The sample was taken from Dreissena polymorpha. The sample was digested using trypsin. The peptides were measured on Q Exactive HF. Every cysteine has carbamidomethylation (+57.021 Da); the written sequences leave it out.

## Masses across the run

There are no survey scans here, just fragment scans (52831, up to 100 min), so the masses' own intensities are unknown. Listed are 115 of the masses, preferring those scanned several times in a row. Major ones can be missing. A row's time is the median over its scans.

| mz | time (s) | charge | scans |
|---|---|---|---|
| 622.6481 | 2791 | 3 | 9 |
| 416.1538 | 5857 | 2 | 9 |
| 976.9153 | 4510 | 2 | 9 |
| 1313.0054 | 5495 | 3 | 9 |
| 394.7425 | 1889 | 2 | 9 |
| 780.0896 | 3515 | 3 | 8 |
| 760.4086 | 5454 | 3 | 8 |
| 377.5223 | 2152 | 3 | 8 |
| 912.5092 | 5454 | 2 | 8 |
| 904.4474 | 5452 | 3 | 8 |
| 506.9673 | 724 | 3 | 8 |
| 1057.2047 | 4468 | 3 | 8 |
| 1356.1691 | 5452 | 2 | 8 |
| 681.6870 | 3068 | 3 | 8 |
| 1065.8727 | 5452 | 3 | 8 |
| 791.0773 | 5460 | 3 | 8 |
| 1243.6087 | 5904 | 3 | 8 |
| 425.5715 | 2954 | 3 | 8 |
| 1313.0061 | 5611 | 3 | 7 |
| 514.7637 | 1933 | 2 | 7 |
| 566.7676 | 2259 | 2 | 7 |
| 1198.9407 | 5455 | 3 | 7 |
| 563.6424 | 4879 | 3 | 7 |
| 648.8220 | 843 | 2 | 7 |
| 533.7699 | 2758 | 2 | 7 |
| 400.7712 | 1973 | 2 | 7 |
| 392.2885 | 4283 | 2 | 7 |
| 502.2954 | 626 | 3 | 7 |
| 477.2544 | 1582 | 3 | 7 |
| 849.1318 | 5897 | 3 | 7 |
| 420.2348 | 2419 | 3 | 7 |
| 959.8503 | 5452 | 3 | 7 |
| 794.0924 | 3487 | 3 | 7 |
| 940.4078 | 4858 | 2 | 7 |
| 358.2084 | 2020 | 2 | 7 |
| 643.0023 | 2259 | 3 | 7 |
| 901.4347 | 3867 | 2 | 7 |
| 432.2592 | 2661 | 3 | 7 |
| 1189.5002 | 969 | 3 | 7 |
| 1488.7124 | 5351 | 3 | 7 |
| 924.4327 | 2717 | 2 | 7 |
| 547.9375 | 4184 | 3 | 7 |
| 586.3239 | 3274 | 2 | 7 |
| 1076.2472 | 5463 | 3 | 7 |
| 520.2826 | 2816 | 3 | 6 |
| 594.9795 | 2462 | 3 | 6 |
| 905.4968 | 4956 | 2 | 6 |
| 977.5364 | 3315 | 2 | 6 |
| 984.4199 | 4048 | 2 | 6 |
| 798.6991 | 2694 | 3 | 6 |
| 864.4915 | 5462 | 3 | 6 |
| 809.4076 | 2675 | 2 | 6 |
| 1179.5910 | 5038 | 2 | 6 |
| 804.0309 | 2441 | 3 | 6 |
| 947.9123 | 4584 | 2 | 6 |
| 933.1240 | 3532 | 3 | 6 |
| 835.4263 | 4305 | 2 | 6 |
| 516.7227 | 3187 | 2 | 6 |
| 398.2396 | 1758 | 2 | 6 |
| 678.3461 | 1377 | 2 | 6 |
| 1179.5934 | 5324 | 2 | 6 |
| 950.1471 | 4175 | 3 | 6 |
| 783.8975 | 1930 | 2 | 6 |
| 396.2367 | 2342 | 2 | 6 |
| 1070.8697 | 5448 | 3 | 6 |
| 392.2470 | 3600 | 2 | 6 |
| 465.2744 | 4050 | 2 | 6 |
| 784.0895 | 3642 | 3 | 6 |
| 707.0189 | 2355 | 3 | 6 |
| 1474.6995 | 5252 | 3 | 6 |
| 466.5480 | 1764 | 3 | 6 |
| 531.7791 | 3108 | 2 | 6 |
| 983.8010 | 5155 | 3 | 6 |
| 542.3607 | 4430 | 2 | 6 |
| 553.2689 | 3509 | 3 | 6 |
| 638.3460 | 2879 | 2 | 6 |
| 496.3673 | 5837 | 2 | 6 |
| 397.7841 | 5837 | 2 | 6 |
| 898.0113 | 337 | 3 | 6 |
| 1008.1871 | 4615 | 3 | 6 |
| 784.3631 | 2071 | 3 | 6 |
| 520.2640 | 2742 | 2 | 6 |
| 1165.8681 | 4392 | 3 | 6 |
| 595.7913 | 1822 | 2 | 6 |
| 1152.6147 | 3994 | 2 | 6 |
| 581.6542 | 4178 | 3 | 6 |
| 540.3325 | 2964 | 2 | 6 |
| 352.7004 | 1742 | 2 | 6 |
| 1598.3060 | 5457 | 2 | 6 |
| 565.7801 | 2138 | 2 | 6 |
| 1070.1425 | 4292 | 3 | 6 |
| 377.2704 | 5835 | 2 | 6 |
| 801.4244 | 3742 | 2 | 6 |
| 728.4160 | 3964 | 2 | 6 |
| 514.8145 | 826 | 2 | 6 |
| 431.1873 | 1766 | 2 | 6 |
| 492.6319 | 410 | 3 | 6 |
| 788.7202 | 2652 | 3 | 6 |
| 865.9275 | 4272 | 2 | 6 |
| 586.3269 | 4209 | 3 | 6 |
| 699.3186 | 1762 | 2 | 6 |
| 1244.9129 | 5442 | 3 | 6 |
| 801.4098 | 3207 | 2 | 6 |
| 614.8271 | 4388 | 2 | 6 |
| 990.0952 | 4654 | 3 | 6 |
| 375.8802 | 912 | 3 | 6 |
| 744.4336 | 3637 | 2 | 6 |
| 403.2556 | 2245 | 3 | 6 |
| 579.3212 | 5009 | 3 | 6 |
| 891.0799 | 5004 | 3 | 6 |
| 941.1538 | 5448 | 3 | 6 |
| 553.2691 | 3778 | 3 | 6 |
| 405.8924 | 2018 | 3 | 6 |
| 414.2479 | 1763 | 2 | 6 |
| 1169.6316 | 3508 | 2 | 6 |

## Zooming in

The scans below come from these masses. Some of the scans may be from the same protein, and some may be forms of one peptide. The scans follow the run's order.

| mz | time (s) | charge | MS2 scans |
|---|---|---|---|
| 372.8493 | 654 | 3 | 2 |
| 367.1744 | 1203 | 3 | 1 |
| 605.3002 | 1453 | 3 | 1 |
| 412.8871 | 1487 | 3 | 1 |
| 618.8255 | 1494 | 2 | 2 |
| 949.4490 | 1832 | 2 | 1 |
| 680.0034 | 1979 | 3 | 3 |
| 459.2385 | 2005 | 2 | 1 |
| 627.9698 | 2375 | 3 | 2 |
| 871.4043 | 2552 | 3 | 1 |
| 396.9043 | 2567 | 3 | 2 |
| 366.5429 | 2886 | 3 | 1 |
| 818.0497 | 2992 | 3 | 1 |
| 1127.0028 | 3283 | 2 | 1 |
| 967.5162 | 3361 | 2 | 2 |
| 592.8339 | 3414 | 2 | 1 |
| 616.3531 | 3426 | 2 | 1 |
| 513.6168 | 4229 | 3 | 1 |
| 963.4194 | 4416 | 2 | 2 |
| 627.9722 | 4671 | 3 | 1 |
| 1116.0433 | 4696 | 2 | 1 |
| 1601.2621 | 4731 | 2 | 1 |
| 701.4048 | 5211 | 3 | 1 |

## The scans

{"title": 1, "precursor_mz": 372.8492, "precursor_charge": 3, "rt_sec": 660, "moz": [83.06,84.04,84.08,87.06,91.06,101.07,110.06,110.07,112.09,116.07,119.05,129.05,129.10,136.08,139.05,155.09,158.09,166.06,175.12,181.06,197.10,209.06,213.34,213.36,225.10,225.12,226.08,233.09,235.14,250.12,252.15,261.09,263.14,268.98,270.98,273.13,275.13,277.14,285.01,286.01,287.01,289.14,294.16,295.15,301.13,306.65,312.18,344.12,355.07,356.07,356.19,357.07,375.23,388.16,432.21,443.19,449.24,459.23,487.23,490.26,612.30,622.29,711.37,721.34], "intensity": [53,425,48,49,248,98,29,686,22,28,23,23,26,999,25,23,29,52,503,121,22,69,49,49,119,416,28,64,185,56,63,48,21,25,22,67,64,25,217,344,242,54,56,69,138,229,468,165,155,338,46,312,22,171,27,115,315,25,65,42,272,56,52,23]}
Labelled peaks:
ion	m/z
immonium Y	136.08
immonium H	110.07
y1	175.12
y2	312.18
immonium Q-NH3	84.04
y3^2+	225.12
y3	449.24
y4	612.30
y4^2+	306.65
int YV-CO	235.14
b3-H2O	388.16
int YH	301.13
b2-H2O	225.10
a1	101.07
y2-NH3	295.15
int YH-CO	273.13
b4-H2O	487.23
int HH	275.13
y2-H2O	294.16
y5	711.37
immonium N	87.06
y5^2+	356.19
y1-NH3	158.09
b2-NH3	226.08
y3-NH3	432.21
immonium R-NH3	112.09
int YV	263.14
Peptide matches:
1. QNYVYHHR, probability 0.99

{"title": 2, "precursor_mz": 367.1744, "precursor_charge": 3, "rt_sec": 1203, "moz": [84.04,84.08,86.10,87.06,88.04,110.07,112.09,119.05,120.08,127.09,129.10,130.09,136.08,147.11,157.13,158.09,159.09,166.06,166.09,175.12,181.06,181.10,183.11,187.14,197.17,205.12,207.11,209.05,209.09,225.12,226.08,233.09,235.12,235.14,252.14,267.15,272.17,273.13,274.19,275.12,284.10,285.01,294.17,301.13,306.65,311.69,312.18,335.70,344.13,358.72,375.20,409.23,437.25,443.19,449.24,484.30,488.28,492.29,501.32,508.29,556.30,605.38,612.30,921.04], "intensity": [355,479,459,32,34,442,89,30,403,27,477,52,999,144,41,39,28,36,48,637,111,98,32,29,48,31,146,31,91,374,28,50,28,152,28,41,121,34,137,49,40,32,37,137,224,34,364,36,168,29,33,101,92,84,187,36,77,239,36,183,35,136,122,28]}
Against scan 1, this peptide measures about 17.02 Da lighter. Shared peaks include that scan's y1, y2, y3, y3^2+, y4 and y4^2+.
Labelled peaks:
ion	m/z
immonium Y	136.08
y1	175.12
immonium H	110.07
y3^2+	225.12
y2	312.18
a1	84.04
y4^2+	306.65
y3	449.24
int YH	301.13
y4	612.30
immonium R-NH3	112.09
int HH	275.12
y1-NH3	158.09
y2-H2O	294.17
int YH-CO	273.13
immonium N	87.06
b2-NH3	209.05
b2	226.08
Peptide matches:
1. [Gln->pyro-Glu]-QNYVYHHR, probability 0.95

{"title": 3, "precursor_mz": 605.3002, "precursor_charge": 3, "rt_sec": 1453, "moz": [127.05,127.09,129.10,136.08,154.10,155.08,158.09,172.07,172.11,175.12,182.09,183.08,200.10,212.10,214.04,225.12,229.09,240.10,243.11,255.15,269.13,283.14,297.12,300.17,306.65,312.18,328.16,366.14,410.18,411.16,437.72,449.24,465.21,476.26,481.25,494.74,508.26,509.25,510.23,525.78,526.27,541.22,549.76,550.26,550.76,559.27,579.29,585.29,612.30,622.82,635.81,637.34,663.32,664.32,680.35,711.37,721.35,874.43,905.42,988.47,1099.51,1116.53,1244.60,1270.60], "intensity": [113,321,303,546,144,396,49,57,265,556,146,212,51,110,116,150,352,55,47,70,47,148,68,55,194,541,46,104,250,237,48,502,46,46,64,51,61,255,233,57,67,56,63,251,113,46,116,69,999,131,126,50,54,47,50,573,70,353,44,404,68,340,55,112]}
Against scan 1, the neutral mass is about 697.35 Da heavier. Shared peaks include scan 1's y1, y2, y3, y3^2+, y4, y4^2+ and y5.
Labelled peaks:
ion	m/z
y4	612.30
y5	711.37
y1	175.12
immonium Y	136.08
y2	312.18
y3	449.24
y7	988.47
y6	874.43
int GGN	229.09
y8	1116.53
a2	172.11
b6-H2O	509.25
y8-NH3^2+	550.26
b5-H2O	410.18
b5-NH3	411.16
b6-NH3	510.23
b2-NH3	183.08
y4^2+	306.65
y3^2+	225.12
b2-H2O	182.09
y9-NH3^2+	635.81
y9-NH3	1270.60
y8-NH3	1099.51
b4-NH3	297.12
int GN	172.07
int K[Carbamyl]Q	300.17
b3-NH3	240.10
y7^2+	494.74
b2	200.10
b7-H2O	680.35
y1-NH3	158.09
y6^2+	437.72
int QN	243.11
int GGNV	328.16
Peptide matches:
1. QAGGNVK[Carbamyl]QNYVYHHR, probability 0.90

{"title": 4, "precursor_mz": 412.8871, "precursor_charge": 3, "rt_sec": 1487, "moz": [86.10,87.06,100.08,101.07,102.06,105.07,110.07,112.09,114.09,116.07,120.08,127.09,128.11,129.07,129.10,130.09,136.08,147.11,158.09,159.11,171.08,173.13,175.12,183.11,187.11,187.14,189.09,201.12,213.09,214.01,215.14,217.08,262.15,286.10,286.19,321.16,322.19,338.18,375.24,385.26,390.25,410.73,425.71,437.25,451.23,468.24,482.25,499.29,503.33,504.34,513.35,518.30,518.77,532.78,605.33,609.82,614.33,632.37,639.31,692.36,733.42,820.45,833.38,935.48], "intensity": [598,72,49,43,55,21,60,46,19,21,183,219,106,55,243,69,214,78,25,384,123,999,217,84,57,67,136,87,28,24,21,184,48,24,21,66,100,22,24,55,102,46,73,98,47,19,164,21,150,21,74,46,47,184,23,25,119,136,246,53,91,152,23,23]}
Labelled peaks:
ion	m/z
a2	173.13
immonium L/I	86.10
y1-H2O	129.10
y7	820.45
y4	503.33
y5	632.37
y3	390.25
y6	733.42
b2	201.12
b2-H2O	183.11
y1	147.11
y1-NH3	130.09
immonium E	102.06
y9^2+	518.77
immonium R-NH3	112.09
y7^2+	410.73
y8	935.48
y2-NH3	286.19
y8^2+	468.24
Peptide matches:
1. SITDSTELSRK, probability 0.99

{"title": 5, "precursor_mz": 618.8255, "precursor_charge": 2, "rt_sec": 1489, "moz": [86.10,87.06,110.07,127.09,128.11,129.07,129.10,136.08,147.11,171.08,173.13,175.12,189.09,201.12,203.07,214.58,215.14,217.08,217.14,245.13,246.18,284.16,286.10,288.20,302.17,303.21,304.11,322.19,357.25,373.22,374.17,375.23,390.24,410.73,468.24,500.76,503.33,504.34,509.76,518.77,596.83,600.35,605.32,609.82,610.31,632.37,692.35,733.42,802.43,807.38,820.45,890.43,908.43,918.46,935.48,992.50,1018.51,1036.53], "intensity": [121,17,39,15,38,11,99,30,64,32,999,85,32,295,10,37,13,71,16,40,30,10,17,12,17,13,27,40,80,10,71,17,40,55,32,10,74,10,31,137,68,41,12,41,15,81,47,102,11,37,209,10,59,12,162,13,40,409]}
Same neutral mass as scan 4, at another charge and at about the same time. Shared peaks include that scan's y4, y5, y6, y7, y7^2+, y8, y8^2+ and y9^2+.
Labelled peaks:
ion	m/z
a2	173.13
y9	1036.53
b2	201.12
y7	820.45
y8	935.48
y9^2+	518.77
immonium L/I	86.10
y6	733.42
y1-H2O	129.10
y5	632.37
y4	503.33
int TD	217.08
y1	147.11
y7^2+	410.73
precursor-H2O^2+	609.82
y3	390.24
y9-H2O	1018.51
int ST	189.09
y8^2+	468.24
int ST-H2O	171.08
y9-H2O^2+	509.76
int TDS	304.11
int TDS-H2O	286.10
b3	302.17
precursor-NH3^2+	610.31
y2	303.21
int IT	215.14
y7-H2O	802.43
y3-NH3	373.22
int DS	203.07
b3-H2O	284.16
Peptide matches:
1. SITDSTELSRK, probability 0.99

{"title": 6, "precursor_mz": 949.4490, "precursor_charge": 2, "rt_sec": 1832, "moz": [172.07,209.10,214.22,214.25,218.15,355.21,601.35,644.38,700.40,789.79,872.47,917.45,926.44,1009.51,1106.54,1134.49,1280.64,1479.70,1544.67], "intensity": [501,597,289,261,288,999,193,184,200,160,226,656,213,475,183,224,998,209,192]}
Labelled peaks:
ion	m/z
y3	355.21
y12	1280.64
precursor-CH4SO^2+	917.45
int HA	209.10
b2	172.07
y9	1009.51
y2	218.15
y8	872.47
y6	700.40
y5	601.35
Peptide matches:
1. GNLGEM[Oxidation]PSSHGDVFVHAK, probability 0.90

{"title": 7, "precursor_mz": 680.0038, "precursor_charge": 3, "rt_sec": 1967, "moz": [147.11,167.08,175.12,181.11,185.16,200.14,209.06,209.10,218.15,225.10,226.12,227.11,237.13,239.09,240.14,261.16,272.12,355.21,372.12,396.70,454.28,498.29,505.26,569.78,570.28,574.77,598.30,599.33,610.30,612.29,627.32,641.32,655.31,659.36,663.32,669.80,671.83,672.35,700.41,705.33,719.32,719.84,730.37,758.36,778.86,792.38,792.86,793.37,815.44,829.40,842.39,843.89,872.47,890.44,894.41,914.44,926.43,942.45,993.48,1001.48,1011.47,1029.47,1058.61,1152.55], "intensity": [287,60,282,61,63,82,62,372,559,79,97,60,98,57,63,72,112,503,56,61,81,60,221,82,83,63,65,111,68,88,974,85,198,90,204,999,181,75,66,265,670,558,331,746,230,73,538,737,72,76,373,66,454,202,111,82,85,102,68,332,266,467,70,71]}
Relative to scan 6, this peptide measures about 140.11 Da heavier. Shared peaks include scan 6's y2, y3, y6 and y8.
Labelled peaks:
ion	m/z
b13^2+	669.80
b6	627.32
b7	758.36
b15^2+ isotope	793.37
b14^2+	719.32
y2	218.15
b15^2+	792.86
y3	355.21
b10	1029.47
y8	872.47
b16^2+	842.39
int HA	209.10
a10	1001.48
a7	730.37
y1	147.11
b10-H2O	1011.47
y9^2+	505.26
int PSS	272.12
a6	599.33
b9	942.45
int VH	237.13
b12^2+	612.29
y2-H2O	200.14
y4	454.28
int SH	225.10
y7	815.44
b6-NH3	610.30
y6	700.41
b11-H2O^2+	574.77
int HA-CO	181.11
b5	498.29
Peptide matches:
1. RGNLGEMPSSHGDVFVHAK, probability 0.99

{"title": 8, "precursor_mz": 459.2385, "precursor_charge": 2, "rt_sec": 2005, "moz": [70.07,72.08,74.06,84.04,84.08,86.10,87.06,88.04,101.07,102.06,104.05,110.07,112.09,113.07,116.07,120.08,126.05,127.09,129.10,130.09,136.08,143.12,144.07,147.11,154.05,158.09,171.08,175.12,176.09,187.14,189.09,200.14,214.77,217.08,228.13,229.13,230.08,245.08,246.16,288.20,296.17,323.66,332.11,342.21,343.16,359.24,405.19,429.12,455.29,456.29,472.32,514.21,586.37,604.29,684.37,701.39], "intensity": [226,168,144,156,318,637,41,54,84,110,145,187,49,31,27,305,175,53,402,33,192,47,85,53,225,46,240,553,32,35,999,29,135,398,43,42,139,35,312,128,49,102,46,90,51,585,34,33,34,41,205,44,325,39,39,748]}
Labelled peaks:
ion	m/z
a2	189.09
y6	701.39
immonium L/I	86.10
y3	359.24
y1	175.12
b2	217.08
y5	586.37
y2	246.16
y4	472.32
immonium E-H2O	84.04
int DN	230.08
immonium E	102.06
y3-NH3	342.21
immonium D	88.04
int DNI	343.16
immonium R-NH3	112.09
b3	332.11
y1-NH3	158.09
int NI	228.13
y2-NH3	229.13
immonium N	87.06
y6-NH3	684.37
int ED	245.08
y4-NH3	455.29
b4-NH3	429.12
int NI-CO	200.14
Peptide matches:
1. SEDNILAR, probability 0.99

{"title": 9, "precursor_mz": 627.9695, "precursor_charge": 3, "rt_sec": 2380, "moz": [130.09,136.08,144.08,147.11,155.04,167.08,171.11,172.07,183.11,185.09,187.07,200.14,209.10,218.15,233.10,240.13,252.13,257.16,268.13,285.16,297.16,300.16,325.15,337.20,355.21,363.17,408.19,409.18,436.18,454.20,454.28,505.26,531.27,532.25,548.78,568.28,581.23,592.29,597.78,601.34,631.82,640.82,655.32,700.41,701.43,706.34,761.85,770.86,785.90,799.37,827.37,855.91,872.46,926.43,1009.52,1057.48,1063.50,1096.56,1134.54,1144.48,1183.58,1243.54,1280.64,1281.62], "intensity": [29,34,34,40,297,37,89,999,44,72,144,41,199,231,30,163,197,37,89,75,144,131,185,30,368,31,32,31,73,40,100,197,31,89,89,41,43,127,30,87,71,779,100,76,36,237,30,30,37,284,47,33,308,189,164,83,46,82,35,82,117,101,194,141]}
Against scan 6, this peptide measures about 16.00 Da lighter. The peaks in common include scan 6's b2, y2, y3, y5, y6, y8, y9 and y12.
Labelled peaks:
ion	m/z
b2	172.07
y12^2+	640.82
y3	355.21
y8	872.46
b2-NH3	155.04
y15^2+	799.37
y13^2+	706.34
y2	218.15
int HA	209.10
y9^2+	505.26
y12	1280.64
b4-NH3	325.15
y9	1009.52
int GE	187.07
int LGE	300.16
y11^2+	592.29
y11	1183.58
y4	454.28
b3-NH3	268.13
y10^2+	548.78
int LG	171.11
y5	601.34
y10	1096.56
y6	700.41
b3	285.16
int PS	185.09
y12-H2O^2+	631.82
int PSSHGD	581.23
y2-H2O	200.14
y1	147.11
b5-NH3	454.20
int PS-H2O	167.08
a3	257.16
a2	144.08
y16^2+	855.91
y14^2+	770.86
y14-H2O^2+	761.85
y3-H2O	337.20
y1-NH3	130.09
Peptide matches:
1. GNLGEMPSSHGDVFVHAK, probability 0.99

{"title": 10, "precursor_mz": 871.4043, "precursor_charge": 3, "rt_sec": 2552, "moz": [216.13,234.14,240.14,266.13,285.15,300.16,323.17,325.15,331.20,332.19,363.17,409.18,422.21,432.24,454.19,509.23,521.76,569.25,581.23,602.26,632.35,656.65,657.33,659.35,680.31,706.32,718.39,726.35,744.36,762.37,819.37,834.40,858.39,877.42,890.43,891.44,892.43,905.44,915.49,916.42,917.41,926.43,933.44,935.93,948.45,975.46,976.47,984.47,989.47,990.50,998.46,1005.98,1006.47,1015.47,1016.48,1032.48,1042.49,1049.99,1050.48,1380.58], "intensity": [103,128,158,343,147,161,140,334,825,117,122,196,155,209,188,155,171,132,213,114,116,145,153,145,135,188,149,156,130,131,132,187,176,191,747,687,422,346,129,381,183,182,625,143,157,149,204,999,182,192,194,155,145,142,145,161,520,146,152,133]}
Labelled peaks: none
Peptide matches: unassigned

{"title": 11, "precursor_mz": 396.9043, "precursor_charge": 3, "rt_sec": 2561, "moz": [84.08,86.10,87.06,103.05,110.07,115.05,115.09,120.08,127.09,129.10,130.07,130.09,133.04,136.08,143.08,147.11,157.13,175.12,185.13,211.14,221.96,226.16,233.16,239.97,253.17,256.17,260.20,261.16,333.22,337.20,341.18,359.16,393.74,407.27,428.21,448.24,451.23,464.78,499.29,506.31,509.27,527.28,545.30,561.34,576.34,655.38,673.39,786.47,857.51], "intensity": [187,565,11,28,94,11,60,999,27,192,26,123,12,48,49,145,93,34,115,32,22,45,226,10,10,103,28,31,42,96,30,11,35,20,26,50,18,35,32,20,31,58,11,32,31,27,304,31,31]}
Labelled peaks:
ion	m/z
immonium F	120.08
immonium L/I	86.10
y6	673.39
a2	233.16
y1-H2O	129.10
immonium K-NH3	84.08
y1	147.11
y1-NH3	130.09
int LA	185.13
int LAA	256.17
y6^2+	337.20
int LA-CO	157.13
int AA-CO	115.09
int PKDSV	527.28
y4	448.24
int AA	143.08
int PK	226.16
y3	333.22
y9^2+	464.78
y7^2+	393.74
int LP	211.14
b2	261.16
y8	857.51
y5	576.34
y7	786.47
int PKD	341.18
y6-H2O	655.38
int PKDS	428.21
Peptide matches:
1. FLAALPKDSVK, probability 0.99

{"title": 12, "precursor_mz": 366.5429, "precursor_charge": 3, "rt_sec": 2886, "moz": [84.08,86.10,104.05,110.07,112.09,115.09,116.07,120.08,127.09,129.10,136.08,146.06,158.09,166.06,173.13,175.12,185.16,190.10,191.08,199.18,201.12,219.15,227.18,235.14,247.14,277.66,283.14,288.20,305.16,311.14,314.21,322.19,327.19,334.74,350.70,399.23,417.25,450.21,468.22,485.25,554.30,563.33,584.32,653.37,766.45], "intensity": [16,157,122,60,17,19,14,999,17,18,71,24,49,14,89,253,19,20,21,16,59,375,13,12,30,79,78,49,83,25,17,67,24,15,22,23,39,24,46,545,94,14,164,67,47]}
Labelled peaks:
ion	m/z
y1	175.12
immonium L/I	86.10
immonium M	104.05
y4	554.30
y4^2+	277.66
y5	653.37
immonium H	110.07
y1-NH3	158.09
y2	288.20
y6	766.45
y3	417.25
y5^2+	327.19
a2	191.08
int SLL	314.21
immonium R-NH3	112.09
Peptide matches:
1. MSLLVHELR, probability 0.99

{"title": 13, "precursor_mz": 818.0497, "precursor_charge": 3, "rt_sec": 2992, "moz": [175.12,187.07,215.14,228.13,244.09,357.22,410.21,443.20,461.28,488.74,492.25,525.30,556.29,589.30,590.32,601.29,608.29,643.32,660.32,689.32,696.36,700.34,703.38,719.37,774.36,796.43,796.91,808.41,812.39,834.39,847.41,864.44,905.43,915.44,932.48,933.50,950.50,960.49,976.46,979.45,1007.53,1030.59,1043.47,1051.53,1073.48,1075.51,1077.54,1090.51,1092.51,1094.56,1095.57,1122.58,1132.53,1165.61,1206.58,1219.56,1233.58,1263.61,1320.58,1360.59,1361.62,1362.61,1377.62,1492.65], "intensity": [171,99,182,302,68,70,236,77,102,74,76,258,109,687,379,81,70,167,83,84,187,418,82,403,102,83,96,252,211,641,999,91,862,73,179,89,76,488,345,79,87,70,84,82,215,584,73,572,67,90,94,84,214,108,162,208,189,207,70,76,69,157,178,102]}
Labelled peaks: none
Peptide matches: none found

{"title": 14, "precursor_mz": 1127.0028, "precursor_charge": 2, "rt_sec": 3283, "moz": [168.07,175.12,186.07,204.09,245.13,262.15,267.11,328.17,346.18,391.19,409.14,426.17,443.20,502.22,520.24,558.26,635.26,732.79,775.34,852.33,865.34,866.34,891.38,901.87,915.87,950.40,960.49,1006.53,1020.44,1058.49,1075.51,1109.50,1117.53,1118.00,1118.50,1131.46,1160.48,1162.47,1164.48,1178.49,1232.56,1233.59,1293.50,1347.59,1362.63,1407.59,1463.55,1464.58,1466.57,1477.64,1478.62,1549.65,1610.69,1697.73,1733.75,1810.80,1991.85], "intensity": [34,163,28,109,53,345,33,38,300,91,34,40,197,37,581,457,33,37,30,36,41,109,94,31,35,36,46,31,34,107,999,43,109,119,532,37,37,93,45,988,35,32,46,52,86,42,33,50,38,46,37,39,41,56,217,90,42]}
Labelled peaks: none
Peptide matches: no reliable match

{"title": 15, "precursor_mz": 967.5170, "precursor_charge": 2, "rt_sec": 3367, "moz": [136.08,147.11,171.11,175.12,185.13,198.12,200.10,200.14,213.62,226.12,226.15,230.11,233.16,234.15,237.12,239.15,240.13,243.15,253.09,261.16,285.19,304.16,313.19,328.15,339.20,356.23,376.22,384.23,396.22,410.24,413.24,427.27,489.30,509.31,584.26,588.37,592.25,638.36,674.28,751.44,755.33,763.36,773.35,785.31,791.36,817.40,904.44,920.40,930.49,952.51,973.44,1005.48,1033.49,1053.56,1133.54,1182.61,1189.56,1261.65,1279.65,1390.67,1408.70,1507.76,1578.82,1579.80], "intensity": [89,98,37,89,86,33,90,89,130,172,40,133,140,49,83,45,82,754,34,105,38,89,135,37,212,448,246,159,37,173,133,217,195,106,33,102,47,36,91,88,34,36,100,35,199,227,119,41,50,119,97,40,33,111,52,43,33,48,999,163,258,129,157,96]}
Labelled peaks:
ion	m/z
y12	1279.65
b2	243.15
b3	356.23
y13	1408.70
y3	376.22
b4	427.27
b3-NH3	339.20
y4	489.30
b4-NH3	410.24
b2-NH3	226.12
int IAVE	413.24
int TQ	230.11
y14	1507.76
y9	952.51
y10	1053.56
b5-NH3	509.31
y5	588.37
y1	147.11
immonium Y	136.08
y6	751.44
int IA	185.13
y12-H2O	1261.65
y11	1182.61
int K[Carbamyl]I	285.19
int PET	328.15
int AV	171.11
b6-NH3	638.36
Peptide matches:
1. AK[Carbamyl]IAVEPETGGSYVITQK, probability 0.90

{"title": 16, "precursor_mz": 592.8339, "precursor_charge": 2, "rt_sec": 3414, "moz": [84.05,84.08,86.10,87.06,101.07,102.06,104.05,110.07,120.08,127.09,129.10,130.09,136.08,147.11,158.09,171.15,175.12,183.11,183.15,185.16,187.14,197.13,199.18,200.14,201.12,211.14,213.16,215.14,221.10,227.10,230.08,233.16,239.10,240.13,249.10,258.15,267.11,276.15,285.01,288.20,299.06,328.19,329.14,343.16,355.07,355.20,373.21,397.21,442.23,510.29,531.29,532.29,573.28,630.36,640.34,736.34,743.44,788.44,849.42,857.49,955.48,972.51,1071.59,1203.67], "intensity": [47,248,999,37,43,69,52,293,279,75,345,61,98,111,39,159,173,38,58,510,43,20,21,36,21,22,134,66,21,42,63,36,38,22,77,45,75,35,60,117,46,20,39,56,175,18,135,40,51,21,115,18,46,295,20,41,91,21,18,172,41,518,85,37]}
Labelled peaks:
ion	m/z
immonium L/I	86.10
y8	972.51
a2	185.16
y5	630.36
y1	175.12
y7	857.49
b2	213.16
y2	288.20
y4	531.29
y6	743.44
y9	1071.59
immonium E	102.06
int DN	230.08
int DNI	343.16
b4	442.23
immonium E-H2O	84.05
y8-NH3	955.48
y1-NH3	158.09
int VDN	329.14
immonium N	87.06
b3	328.19
Peptide matches:
1. IVDNIVNEIR, probability 0.99

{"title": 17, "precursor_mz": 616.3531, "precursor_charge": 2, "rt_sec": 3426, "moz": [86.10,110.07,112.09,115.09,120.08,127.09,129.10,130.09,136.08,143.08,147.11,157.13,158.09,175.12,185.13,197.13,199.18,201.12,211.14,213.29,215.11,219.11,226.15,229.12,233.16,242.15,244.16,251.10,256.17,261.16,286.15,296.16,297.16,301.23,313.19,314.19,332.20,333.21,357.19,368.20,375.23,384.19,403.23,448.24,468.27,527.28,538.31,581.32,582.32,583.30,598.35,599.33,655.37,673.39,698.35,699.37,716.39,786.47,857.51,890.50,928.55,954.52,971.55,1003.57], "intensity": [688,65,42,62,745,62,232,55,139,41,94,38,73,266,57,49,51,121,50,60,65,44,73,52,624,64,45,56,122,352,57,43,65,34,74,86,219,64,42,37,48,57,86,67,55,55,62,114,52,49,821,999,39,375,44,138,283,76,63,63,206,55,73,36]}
Relative to scan 11, this peptide measures about 43.00 Da heavier. The peaks in common include scan 11's b2, y1, y3 and y4. Moved by the same mass: that scan's y6 to 716.39.
Labelled peaks:
ion	m/z
immonium F	120.08
immonium L/I	86.10
a2	233.16
b2	261.16
y6	716.39
y1-H2O	129.10
b3	332.20
y6-NH3	699.37
int LAA	256.17
y1	147.11
b4	403.23
b3-H2O	314.19
y9	971.55
y4	448.24
y3	333.21
int PK[Carbamyl]D	384.19
y1-NH3	130.09
y9-NH3	954.52
Peptide matches:
1. FLAALPK[Carbamyl]DSVK, probability 0.90

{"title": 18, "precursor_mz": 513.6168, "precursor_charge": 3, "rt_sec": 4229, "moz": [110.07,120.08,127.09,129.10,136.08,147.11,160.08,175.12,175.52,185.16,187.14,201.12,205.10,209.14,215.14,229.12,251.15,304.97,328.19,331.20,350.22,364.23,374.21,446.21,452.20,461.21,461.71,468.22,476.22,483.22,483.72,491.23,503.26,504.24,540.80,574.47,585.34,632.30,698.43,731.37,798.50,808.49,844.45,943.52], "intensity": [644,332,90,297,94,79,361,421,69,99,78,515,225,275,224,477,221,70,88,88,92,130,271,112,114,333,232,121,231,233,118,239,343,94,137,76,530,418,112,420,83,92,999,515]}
Labelled peaks:
ion	m/z
y7	844.45
immonium H	110.07
int VE-CO	201.12
y8	943.52
int VE	229.12
y1	175.12
y6	731.37
y5	632.30
y4	503.26
y3	374.21
a2	205.10
int TL	215.14
int LH	251.15
y9^2+	540.80
int LLH	364.23
b7	808.49
int LHV	350.22
int TL-CO	187.14
Peptide matches:
1. MTLLHVLVEEAQR, probability 0.99

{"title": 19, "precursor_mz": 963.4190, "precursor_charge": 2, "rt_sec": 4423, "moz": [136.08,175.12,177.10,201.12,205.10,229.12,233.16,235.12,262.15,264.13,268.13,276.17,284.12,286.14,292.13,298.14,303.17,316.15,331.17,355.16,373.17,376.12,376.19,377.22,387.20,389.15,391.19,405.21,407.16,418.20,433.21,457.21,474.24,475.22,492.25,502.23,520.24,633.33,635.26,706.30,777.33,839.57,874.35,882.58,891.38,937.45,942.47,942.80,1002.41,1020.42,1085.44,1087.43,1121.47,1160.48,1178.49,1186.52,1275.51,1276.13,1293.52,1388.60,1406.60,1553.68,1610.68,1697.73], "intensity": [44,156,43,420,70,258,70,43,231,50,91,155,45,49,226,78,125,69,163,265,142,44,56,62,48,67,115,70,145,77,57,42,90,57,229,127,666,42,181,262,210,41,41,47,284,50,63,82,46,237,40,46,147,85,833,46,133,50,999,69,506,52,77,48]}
Labelled peaks: none
Peptide matches: not identified

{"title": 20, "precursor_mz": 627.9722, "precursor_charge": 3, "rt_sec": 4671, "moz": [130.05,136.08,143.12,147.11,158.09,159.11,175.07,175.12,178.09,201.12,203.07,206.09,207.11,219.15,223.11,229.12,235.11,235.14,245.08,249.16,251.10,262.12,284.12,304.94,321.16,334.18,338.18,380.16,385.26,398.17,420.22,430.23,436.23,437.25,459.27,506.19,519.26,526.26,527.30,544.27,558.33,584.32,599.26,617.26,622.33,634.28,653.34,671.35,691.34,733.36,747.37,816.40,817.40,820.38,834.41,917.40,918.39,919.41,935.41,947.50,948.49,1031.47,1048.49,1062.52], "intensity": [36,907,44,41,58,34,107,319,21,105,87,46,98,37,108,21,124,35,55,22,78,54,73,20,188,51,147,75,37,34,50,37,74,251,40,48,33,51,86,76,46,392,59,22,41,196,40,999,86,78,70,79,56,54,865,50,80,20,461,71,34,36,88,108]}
Labelled peaks:
ion	m/z
y5	671.35
immonium Y	136.08
y6	834.41
b8	935.41
y4	584.32
y1	175.12
y3	437.25
y2-NH3	321.16
y2	338.18
int SF	235.11
int YS-CO	223.11
y8	1062.52
a2	175.07
int DI-CO	201.12
int SF-CO	207.11
b9	1048.49
b2	203.07
b6	691.34
b8-NH3	918.39
y6-H2O	816.40
int YS	251.10
b5	544.27
int YSF-H2O	380.16
b3-H2O	284.12
y7	947.50
y1-NH3	158.09
int ED	245.08
b7	820.38
int NF	262.12
b5-H2O	526.26
int SFV	334.18
b8-H2O	917.40
y3-NH3	420.22
int NFED	506.19
y5-H2O	653.34
b4	430.23
b9-NH3	1031.47
int YSF	398.17
int DI	229.12
Peptide matches:
1. DSVKNFEDIYSFVYR, probability 0.99

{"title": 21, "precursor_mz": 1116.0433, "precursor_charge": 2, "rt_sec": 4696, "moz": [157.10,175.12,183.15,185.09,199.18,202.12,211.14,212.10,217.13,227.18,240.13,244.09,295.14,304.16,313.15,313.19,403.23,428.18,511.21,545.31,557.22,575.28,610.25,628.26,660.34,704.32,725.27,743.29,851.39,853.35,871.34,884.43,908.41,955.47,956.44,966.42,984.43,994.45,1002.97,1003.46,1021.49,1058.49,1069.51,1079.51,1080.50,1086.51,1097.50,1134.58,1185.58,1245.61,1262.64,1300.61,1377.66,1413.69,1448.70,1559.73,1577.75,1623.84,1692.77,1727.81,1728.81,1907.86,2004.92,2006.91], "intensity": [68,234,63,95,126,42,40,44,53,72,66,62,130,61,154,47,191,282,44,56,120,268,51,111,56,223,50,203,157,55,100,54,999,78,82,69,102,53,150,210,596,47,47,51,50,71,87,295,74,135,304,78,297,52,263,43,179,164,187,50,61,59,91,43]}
Labelled peaks:
ion	m/z
y8	908.41
y9	1021.49
y11	1262.64
y12	1377.66
y10	1134.58
int PSQD	428.18
y5	575.28
y13	1448.70
y1	175.12
y6	704.32
y18^2+ isotope	1003.46
y3	403.23
y15	1692.77
y14	1577.75
y7	851.39
int PSQ	313.15
y18^2+	1002.97
y11-NH3	1245.61
int PSQ-H2O	295.14
a2	199.18
int PSQDE	557.22
int PSQDEA	628.26
int PS	185.09
y18	2004.92
b2	227.18
int PS-CO	157.10
int LP-CO	183.15
int QD	244.09
y2	304.16
y17	1907.86
y18-NH3^2+	994.45
b10-H2O	1079.51
y14-H2O	1559.73
int LP	211.14
Peptide matches:
1. LLPSQDEADQLLGFEGDVER, probability 0.99

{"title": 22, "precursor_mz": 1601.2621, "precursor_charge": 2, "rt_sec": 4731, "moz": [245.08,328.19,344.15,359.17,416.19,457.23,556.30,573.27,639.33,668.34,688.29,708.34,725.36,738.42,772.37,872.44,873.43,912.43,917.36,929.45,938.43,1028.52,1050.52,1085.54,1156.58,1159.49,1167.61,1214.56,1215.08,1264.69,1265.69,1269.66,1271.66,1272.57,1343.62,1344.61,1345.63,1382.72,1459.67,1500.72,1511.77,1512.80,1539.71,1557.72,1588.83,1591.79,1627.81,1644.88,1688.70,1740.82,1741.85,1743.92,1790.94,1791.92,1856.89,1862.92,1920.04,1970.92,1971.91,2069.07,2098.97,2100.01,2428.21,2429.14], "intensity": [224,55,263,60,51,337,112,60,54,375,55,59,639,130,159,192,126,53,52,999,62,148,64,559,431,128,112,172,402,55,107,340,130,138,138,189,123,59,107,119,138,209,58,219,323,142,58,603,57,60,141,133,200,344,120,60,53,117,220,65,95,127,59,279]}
Labelled peaks:
ion	m/z
y8	929.45
y6	725.36
y10	1085.54
y11	1156.58
y22^2+	1215.08
y5	668.34
y12	1269.66
b4	457.23
y22	2429.14
int VDE	344.15
int DE	245.08
y18	1971.91
y7	872.44
b12	1344.61
b7	772.37
y9	1028.52
y16	1741.85
y23^2+	1272.57
y14	1511.77
y19	2100.01
y17	1856.89
b5	556.30
b13	1459.67
b19-NH3	2098.97
y19^2+	1050.52
int PTMKD	573.27
int PNF	359.17
y13	1382.72
y6-NH3	708.34
b3	328.19
b6-H2O	639.33
y8-NH3	912.43
int FGPN	416.19
Peptide matches:
1. LVDEVTDPTMKDDN[Deamidated]DEILAGVGFGPNFYK as its M+1 isotope, probability 0.85

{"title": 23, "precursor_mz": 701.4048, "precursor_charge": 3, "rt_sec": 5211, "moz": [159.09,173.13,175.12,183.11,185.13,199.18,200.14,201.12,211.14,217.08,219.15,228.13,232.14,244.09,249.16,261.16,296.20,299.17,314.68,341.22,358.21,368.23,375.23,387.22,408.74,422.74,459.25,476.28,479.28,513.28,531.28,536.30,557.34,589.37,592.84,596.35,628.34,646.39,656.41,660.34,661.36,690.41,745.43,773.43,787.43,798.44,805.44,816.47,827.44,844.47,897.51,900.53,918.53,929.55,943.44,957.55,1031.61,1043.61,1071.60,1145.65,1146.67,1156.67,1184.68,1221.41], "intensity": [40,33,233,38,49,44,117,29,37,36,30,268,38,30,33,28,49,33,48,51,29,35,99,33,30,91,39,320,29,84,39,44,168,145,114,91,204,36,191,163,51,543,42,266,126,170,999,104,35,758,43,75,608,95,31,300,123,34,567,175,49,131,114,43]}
Labelled peaks:
ion	m/z
y7	805.44
b7	844.47
y8	918.53
b9	1071.60
y6	690.41
y4	476.28
b8	957.55
int LN	228.13
b6	773.43
y1	175.12
y10	1145.65
y5	589.37
y7-H2O	787.43
y9	1031.61
int LN-CO	200.14
b10	1184.68
b10^2+	592.84
y3	375.23
a8	929.55
b7^2+	422.74
b4	513.28
int LNL	341.22
int LA	185.13
b9^2+	536.30
a6	745.43
y4-NH3	459.25
int SL-H2O	183.11
int DT	217.08
b7-NH3	827.44
a9	1043.61
b6^2+	387.22
int ALN	299.17
int SL-CO	173.13
int NE	244.09
int SL	201.12
b8^2+	479.28
y3-NH3	358.21
int FL	261.16
Peptide matches:
1. IRNEFLALNLLDTITSLR, probability 0.99

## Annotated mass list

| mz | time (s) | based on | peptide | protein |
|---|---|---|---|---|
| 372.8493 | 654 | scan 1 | QNYVYHHR | Dyp-type peroxidase C-terminal domain-containing protein (A0A9D4BSD4) |
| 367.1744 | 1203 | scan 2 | [Gln->pyro-Glu]-QNYVYHHR | Dyp-type peroxidase C-terminal domain-containing protein (A0A9D4BSD4) |
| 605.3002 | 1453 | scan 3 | QAGGNVK[Carbamyl]QNYVYHHR | Dyp-type peroxidase C-terminal domain-containing protein (A0A9D4BSD4) |
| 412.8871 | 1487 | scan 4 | SITDSTELSRK | Dyp-type peroxidase C-terminal domain-containing protein (A0A9D4BSD4) |
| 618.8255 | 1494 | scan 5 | SITDSTELSRK | Dyp-type peroxidase C-terminal domain-containing protein (A0A9D4BSD4) |
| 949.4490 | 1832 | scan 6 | GNLGEM[Oxidation]PSSHGDVFVHAK | Dyp-type peroxidase C-terminal domain-containing protein (A0A9D4BSD4) |
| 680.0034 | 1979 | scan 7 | RGNLGEMPSSHGDVFVHAK | Dyp-type peroxidase C-terminal domain-containing protein (A0A9D4BSD4) |
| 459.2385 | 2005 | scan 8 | SEDNILAR | Inverted formin-2 (A0A9D4QQH9) |
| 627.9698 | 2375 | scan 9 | GNLGEMPSSHGDVFVHAK | Dyp-type peroxidase C-terminal domain-containing protein (A0A9D4BSD4) |
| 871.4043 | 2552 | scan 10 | unlabelled | - |
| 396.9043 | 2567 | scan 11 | FLAALPKDSVK | Dyp-type peroxidase C-terminal domain-containing protein (A0A9D4BSD4) |
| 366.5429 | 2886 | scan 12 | MSLLVHELR | Inverted formin-2 (A0A9D4QQH9) |
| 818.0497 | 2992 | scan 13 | unlabelled | - |
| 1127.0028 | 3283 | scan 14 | unlabelled | - |
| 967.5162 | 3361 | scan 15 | AK[Carbamyl]IAVEPETGGSYVITQK | Dyp-type peroxidase C-terminal domain-containing protein (A0A9D4BSD4) |
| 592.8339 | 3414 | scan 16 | IVDNIVNEIR | Inverted formin-2 (A0A9D4QQH9) |
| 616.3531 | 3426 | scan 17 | FLAALPK[Carbamyl]DSVK | Dyp-type peroxidase C-terminal domain-containing protein (A0A9D4BSD4) |
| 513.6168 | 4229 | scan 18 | MTLLHVLVEEAQR | Inverted formin-2 (A0A9D4QQH9) |
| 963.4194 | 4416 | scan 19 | unlabelled | - |
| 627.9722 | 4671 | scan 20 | DSVKNFEDIYSFVYR | Dyp-type peroxidase C-terminal domain-containing protein (A0A9D4BSD4) |
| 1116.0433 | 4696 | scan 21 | LLPSQDEADQLLGFEGDVER | Inverted formin-2 (A0A9D4QQH9) |
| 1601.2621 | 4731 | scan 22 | LVDEVTDPTMKDDN[Deamidated]DEILAGVGFGPNFYK as its M+1 isotope | Dyp-type peroxidase C-terminal domain-containing protein (A0A9D4BSD4) |
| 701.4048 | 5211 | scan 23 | IRNEFLALNLLDTITSLR | Inverted formin-2 (A0A9D4QQH9) |

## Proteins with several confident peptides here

- Scans 1, 2, 3, 4, 5, 6, 7, 9, 11, 15, 17, 20 and 22: 9 peptides of Dyp-type peroxidase C-terminal domain-containing protein (DPMN_065845, A0A9D4BSD4). These scans cover residues 120-182, 196-217, 239-256 and 279-289 of its 384 residues.
- Scans 8, 12, 16, 18, 21 and 23: 6 peptides of Inverted formin-2 (DPMN_113086, A0A9D4QQH9). These scans cover residues 71-78, 424-432, 463-480, 840-859, 960-972 and 1128-1137 of its 1162 residues.